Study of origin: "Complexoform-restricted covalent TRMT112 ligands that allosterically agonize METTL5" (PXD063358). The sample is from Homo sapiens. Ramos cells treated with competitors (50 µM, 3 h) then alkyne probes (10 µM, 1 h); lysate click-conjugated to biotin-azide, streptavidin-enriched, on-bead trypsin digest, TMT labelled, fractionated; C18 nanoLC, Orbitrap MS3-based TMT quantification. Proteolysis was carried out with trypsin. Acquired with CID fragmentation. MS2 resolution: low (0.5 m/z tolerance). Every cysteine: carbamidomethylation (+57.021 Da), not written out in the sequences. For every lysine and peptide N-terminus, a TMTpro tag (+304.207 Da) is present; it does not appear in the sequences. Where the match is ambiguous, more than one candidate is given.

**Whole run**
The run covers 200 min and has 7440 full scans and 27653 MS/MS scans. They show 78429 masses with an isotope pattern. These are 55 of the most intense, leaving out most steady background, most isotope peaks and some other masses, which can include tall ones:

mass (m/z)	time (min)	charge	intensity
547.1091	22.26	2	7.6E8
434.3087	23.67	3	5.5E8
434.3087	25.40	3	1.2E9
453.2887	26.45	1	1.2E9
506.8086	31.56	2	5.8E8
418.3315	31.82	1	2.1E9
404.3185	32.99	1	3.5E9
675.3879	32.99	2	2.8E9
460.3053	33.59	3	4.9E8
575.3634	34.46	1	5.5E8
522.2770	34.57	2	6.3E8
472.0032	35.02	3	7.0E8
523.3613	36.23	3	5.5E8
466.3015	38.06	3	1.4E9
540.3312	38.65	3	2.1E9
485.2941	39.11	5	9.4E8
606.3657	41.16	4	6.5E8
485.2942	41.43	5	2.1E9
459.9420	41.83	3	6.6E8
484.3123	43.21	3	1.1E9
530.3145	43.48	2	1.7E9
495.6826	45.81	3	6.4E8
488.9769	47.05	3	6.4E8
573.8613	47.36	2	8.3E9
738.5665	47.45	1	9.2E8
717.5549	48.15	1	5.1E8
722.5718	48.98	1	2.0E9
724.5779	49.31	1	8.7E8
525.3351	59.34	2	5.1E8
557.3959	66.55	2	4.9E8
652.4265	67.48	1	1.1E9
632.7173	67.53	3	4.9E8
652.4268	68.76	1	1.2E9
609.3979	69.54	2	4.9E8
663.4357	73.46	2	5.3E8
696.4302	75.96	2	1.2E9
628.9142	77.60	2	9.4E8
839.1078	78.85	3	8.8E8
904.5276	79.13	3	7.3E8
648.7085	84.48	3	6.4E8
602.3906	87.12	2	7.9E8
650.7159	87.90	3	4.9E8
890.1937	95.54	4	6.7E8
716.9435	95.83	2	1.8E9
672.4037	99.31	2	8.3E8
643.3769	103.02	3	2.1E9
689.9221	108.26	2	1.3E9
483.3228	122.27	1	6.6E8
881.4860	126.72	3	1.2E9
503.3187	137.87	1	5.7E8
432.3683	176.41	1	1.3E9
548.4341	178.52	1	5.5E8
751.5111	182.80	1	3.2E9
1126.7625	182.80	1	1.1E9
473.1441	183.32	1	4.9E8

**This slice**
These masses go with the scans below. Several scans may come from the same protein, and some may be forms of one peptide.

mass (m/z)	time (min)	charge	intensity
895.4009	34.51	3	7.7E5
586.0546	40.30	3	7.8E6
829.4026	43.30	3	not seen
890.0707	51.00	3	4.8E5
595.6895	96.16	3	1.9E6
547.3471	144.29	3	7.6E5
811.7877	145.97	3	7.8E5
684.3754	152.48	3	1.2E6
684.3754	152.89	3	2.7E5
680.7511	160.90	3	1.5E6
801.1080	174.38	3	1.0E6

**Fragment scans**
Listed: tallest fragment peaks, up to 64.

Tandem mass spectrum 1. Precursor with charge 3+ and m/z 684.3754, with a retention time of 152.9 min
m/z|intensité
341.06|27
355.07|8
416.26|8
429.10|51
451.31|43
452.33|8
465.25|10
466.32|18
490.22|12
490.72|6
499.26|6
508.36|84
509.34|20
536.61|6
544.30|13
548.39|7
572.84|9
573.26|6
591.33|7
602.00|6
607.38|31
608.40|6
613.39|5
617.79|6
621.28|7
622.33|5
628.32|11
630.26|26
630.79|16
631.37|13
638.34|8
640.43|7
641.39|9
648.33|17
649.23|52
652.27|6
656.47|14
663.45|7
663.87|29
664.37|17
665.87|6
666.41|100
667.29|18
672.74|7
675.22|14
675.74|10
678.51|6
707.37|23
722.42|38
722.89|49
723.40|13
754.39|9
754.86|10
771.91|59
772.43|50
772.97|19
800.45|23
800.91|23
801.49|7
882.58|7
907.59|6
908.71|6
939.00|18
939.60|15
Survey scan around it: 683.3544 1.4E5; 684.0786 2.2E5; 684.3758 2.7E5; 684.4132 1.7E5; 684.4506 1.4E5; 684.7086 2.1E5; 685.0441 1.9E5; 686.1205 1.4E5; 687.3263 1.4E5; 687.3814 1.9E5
Peaks accounted for:
607.38: b8-18^2
663.87: b9-18^2
707.37: y5
939.00: b13^2
544.30: y4
628.32: y10^2
754.86: b10^2
572.84: b7^2
416.26: y3
882.58: b12^2
678.51: p-18^3
907.59: y7
Interpretation: SEIYSLFSLYQQIR, very likely

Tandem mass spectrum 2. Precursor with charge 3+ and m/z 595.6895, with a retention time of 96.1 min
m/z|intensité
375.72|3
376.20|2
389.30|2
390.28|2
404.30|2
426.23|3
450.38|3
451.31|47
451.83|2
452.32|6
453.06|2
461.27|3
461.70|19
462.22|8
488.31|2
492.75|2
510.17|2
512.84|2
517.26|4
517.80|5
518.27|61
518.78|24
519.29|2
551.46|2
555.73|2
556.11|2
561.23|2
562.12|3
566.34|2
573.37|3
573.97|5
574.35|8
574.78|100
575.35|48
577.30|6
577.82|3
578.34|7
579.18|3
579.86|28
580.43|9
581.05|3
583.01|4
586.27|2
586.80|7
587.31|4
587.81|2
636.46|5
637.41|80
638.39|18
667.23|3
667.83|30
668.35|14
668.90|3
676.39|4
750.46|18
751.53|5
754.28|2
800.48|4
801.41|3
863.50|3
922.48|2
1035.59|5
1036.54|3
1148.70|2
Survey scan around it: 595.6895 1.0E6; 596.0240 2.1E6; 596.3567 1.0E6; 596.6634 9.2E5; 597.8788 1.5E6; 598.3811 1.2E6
Peaks accounted for:
574.78: b8^2
637.41: y2
518.27: b7^2
451.31: y1
667.83: b9^2
461.70: b6^2
750.46: y3
638.39: y2 13C
1035.59: b7
751.53: y3 13C
573.37: y7^2
863.50: y4
1036.54: b7 13C
922.48: b6
754.28: b4
1148.70: b8
Interpretation: TAYNPALIWK, near certain

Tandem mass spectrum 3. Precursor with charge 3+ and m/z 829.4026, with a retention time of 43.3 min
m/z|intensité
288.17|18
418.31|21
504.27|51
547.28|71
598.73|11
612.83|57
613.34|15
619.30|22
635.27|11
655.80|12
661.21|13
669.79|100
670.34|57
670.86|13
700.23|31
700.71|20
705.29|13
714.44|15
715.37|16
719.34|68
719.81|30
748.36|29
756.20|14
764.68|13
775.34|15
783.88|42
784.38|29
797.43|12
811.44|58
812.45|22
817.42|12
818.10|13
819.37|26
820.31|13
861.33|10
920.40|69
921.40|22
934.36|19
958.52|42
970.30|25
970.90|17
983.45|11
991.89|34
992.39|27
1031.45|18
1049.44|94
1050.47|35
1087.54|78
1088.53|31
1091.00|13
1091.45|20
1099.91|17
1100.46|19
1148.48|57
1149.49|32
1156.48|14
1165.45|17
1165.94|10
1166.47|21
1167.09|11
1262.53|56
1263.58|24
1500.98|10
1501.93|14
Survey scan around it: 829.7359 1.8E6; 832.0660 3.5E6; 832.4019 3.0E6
Peaks accounted for:
669.79: b9^2
1049.44: y9
1087.54: b7
547.28: b2
920.40: y8
719.34: b10^2
811.44: b5-18
1148.48: y10
612.83: b8^2
1262.53: y11
504.27: y4
783.88: b11^2
958.52: b6
1050.47: y9 13C
991.89: b15^2
1149.49: y10 13C
1088.53: b7 13C
700.23: y12^2
748.36: y6
819.37: y7
970.30: y17^2
1263.58: y11 13C
921.40: y8 13C
619.30: y5
418.31: b1
1100.46: b17^2
934.36: b14^2
1031.45: y9-18
288.17: y2
715.37: b4
775.34: b11-17^2 or b11-18^2
1156.48: b18^2
764.68: y13^2
1091.00: b17-18^2
820.31: y7 13C
983.45: b15-17^2 or b15-18^2
Interpretation: LEPANEEHNVETAEDSEIR, near certain

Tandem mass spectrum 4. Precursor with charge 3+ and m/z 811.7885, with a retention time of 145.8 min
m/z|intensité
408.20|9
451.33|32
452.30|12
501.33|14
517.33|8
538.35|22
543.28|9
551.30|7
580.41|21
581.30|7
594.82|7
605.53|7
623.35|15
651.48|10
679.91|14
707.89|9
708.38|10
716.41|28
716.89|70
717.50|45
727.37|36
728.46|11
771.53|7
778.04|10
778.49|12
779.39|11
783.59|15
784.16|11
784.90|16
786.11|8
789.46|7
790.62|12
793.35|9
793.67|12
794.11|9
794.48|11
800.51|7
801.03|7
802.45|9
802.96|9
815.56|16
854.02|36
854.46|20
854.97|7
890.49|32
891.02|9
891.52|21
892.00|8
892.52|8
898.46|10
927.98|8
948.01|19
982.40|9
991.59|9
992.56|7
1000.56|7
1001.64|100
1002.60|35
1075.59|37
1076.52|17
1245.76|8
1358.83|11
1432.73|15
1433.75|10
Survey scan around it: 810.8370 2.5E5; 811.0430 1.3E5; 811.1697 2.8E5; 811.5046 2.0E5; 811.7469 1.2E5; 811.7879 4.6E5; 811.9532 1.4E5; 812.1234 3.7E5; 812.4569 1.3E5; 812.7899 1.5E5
Peaks accounted for:
1001.64: b6
716.89: y9^2
1075.59: y6
854.02: b12^2
727.37: y3
1002.60: b6 13C
451.33: y1
890.49: y4
716.41: b4
538.35: y6^2
580.41: y2
1076.52: y6 13C
815.56: b5
623.35: b8^2
1432.73: y9
679.91: b9^2
452.30: y1 13C
1358.83: b9
728.46: y3 13C
1433.75: y9 13C
517.33: b2
927.98: b13^2
1245.76: b8
801.03: y10-18^2
581.30: y2 13C
594.82: y7^2
1000.56: y5-18
Interpretation: IVAQVWPFLGQYM(ox)EK, near certain

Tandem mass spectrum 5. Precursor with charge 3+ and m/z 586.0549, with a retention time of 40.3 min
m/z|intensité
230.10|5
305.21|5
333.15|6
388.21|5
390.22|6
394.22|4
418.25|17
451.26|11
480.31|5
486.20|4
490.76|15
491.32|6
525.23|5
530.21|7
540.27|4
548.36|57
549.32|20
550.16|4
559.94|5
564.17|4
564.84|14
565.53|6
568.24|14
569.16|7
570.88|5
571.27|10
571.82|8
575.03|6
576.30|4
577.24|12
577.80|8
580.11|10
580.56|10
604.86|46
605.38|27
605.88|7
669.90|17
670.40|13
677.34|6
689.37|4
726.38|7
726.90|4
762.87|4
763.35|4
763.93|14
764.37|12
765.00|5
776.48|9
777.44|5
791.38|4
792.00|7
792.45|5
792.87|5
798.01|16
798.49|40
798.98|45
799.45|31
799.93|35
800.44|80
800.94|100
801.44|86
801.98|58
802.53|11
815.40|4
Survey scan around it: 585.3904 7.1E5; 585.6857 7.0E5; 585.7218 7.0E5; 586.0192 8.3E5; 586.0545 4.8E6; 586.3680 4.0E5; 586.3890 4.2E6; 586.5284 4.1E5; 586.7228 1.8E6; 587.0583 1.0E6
Peaks accounted for:
548.36: y2
604.86: b6^2
549.32: y2 13C
669.90: y7^2
418.25: b1
490.76: y3^2
451.26: y1
580.11: p-18^3
776.48: b5
677.34: b4
390.22: a1
777.44: b5 13C
576.30: b3
Interpretation: LGTTVKPK, near certain

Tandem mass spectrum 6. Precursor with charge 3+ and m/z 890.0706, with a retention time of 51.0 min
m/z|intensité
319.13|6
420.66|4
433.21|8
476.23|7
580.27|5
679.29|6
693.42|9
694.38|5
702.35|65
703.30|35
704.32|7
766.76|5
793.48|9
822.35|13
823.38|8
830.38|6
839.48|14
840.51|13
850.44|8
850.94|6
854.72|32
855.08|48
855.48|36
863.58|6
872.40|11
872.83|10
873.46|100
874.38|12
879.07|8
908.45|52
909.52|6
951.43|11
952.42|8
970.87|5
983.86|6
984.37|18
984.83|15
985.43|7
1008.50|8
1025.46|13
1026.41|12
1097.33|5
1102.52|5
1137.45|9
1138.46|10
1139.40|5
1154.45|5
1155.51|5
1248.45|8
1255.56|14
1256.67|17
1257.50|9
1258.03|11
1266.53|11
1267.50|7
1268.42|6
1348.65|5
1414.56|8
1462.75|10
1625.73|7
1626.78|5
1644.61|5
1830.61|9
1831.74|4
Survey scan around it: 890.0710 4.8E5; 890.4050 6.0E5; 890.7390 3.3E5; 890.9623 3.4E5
Peaks accounted for:
702.35: y6
703.30: y6 13C
984.37: b14^2
839.48: y7
1255.56: y11
1025.46: y9
1266.53: b8
951.43: b5
1138.46: b17-18^2
1137.45: b7
693.42: b3
1008.50: b6 or y9-17
1248.45: b8-18
433.21: b1
850.44: y15-18^2
1267.50: b8 13C
476.23: y4
1625.73: b11-18
1154.45: y10
694.38: b3 13C
1626.78: b11-18 13C
Interpretation: QMEEEGEEFTEGEHPETLSR, near certain

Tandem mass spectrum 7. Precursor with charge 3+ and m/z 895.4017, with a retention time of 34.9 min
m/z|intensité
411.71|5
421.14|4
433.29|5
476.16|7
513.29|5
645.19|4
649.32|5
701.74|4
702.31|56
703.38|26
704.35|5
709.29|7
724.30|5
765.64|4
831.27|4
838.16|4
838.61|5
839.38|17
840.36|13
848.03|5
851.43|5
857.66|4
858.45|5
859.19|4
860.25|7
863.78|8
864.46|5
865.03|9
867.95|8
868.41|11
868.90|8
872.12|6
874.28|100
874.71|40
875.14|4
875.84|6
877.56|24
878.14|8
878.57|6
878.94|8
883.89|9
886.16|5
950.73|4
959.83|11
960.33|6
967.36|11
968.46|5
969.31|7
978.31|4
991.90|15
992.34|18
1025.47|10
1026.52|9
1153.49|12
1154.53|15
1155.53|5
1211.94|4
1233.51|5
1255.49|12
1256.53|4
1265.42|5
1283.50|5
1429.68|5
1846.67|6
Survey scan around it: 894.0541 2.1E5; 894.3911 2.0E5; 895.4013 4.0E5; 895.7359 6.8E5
Compared with scan 6, this peptide measures about 15.99 Da heavier. Shared peaks include scan 6's b1, y4, y6, y7, y9 and y10. Shifted by that mass, divided by the ion's charge: scan 6's b3 to 709.29, b5 to 967.36, b7 to 1153.49, b14^2 to 992.34.
Peaks accounted for:
702.31: y6
703.38: y6 13C
992.34: b14^2
839.38: y7
1154.53: y10
1255.49: y11 or b19^2
1153.49: b7
967.36: b5
1025.47: y9
476.16: y4
709.29: b3
1846.67: y16
513.29: y9^2
1429.68: b9
433.29: b1
1265.42: b8-17
831.27: y14^2
1211.94: b18^2
701.74: y12^2
Interpretation: QM(ox)EEEGEEFTEGEHPETLSR, near certain

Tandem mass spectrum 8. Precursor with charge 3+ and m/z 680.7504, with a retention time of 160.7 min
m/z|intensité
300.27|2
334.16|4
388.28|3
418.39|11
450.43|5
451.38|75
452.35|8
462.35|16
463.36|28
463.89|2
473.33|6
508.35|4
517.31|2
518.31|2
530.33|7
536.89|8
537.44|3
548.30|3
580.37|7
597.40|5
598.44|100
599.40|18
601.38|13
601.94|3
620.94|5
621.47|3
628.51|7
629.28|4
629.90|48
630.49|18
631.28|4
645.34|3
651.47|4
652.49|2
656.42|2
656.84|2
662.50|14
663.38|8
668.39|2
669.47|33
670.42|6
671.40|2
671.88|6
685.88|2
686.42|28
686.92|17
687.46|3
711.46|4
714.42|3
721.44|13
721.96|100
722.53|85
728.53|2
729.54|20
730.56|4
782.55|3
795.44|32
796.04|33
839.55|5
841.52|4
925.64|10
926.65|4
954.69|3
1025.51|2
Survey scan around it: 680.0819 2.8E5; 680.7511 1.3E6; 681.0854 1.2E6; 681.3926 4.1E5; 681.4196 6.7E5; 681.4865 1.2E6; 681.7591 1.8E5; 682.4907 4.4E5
Peaks accounted for:
598.44: y2
721.96: b11^2
451.38: y1
629.90: b9^2
669.47: y3
795.44: b12^2
686.42: b10^2
463.36: b6^2
729.54: b4
599.40: y2 13C
601.38: b8^2
418.39: b1
925.64: b6
536.89: b7^2
452.35: y1 13C
628.51: b3
670.42: y3 13C
839.55: y5
926.65: b6 13C
730.56: b4 13C
651.47: y3-18
782.55: y4
Interpretation: LPLTPVFEGLAFK, near certain

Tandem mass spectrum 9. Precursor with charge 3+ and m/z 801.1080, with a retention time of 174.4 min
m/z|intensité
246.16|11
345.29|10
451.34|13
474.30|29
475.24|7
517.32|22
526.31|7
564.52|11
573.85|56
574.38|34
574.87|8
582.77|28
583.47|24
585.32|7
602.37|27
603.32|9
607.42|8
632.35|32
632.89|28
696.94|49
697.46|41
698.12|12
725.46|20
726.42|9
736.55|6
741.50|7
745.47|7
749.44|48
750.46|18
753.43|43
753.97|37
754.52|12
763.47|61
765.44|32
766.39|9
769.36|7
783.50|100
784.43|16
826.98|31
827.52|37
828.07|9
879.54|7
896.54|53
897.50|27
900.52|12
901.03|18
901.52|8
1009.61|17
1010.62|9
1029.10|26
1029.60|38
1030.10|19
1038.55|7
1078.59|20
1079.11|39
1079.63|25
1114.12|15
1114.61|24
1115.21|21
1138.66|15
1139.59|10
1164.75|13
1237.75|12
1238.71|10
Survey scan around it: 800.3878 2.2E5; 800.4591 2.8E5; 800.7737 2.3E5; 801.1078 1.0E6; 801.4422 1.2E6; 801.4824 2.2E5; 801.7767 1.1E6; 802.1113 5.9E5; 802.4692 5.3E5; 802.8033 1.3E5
Peaks accounted for:
896.54: y7
696.94: b10^2
749.44: y6
753.43: b11^2
632.35: b9^2
826.98: b12^2
474.30: y4
602.37: y5
897.50: y7 13C
1029.10: b15^2
1078.59: b16^2
725.46: b4
750.46: y6 13C
1009.61: y8
1138.66: y9
1114.12: b17^2
1164.75: b8
900.52: b13^2
1237.75: y10
246.16: y2
345.29: y3
1139.59: y9 13C
1238.71: y10 13C
1010.62: y8 13C
603.32: y5 13C
475.24: y4 13C
585.32: y5-17
879.54: y7-17
526.31: b7^2
Interpretation: FVSSPQTIVELFFQEVAR, very likely

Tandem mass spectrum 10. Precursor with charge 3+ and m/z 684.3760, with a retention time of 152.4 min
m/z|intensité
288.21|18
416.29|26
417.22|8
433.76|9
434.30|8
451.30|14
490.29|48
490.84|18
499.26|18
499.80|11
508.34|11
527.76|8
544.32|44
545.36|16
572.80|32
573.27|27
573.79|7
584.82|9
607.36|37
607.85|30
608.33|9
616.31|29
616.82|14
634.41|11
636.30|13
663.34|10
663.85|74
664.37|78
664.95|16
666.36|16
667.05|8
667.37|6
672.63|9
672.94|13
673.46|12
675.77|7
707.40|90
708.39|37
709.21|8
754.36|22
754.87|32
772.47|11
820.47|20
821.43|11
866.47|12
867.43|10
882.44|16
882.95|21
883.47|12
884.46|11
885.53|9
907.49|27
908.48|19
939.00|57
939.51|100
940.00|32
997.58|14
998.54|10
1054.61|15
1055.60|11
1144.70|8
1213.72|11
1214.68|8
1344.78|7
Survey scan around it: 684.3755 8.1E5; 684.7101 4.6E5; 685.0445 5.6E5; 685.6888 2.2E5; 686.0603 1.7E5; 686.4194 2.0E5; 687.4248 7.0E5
The same precursor as scan 1. The peaks in common include that scan's b7^2, b10^2, b12^2, b13^2, y3, y4, y5 and y7.
Peaks accounted for:
707.40: y5
663.85: b9-18^2
939.00: b13^2
544.32: y4
708.39: y5 13C
607.36: b8-18^2
572.80: b7^2
754.87: b10^2
907.49: y7
416.29: y3
882.95: b12^2
820.47: y6
908.48: y7 13C
288.21: y2
545.36: y4 13C
1054.61: y8
616.82: b8^2
997.58: b6
672.94: b9^2
866.47: b5-18
634.41: b3
821.43: y6 13C
1055.60: y8 13C
998.54: b6 13C
584.82: y9^2
417.22: y3 13C
527.76: y8^2
1144.70: b7
1344.78: b9
Interpretation: SEIYSLFSLYQQIR, near certain

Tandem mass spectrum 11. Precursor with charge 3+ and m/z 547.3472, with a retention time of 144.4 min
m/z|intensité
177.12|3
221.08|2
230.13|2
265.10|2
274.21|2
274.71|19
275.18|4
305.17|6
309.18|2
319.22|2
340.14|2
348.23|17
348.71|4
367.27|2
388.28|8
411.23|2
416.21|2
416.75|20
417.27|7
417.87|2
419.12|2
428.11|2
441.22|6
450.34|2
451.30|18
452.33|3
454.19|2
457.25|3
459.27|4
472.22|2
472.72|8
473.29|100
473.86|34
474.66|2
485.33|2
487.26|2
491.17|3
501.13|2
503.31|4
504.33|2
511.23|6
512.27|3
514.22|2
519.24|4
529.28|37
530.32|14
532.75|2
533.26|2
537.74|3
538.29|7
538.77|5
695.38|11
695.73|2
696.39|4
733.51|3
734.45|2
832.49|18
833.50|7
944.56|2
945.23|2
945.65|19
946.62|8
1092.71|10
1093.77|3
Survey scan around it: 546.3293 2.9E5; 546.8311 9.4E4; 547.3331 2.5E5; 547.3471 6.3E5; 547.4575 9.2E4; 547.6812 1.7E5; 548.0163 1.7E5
Peaks accounted for:
473.29: b6^2
416.75: b5^2
274.71: y2^2
945.65: b6
451.30: y1
832.49: b5
348.23: y3^2
695.38: y3
1092.71: b7
946.62: b6 13C
833.50: b5 13C
733.51: b4
452.33: y1 13C
1093.77: b7 13C
734.45: b4 13C
Interpretation: SILDVLFPK, near certain

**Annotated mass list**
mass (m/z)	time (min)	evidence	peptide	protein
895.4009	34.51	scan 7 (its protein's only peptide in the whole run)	QM(ox)EEEGEEFTEGEHPETLSR	MTCL1 (rests on one peptide)
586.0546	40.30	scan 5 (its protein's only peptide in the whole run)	LGTTVKPK	TUBE1 (rests on one peptide)
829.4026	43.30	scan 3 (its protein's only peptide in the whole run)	LEPANEEHNVETAEDSEIR	TTF1 (rests on one peptide)
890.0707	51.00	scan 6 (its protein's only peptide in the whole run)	QMEEEGEEFTEGEHPETLSR	MTCL1 (rests on one peptide)
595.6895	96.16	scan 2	TAYNPALIWK	TRANK1
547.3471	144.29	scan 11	SILDVLFPK	TRANK1
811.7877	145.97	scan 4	IVAQVWPFLGQYM(ox)EK	ESYT1
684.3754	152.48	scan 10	SEIYSLFSLYQQIR	TRANK1
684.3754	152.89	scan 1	SEIYSLFSLYQQIR	TRANK1
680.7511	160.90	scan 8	LPLTPVFEGLAFK	NUP160
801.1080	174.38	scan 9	FVSSPQTIVELFFQEVAR	NUP160

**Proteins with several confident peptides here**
- Scans 1, 2, 10 and 11: 3 peptides of TPR and ankyrin repeat-containing protein 1 (TRANK1, O15050). These scans cover residues 1295-1304, 1345-1358 and 2223-2231 of its 2925 residues.
- Scans 8 and 9: 2 peptides of Nuclear pore complex protein Nup160 (NUP160, Q12769). These scans cover residues 815-832 and 1237-1249 of its 1436 residues.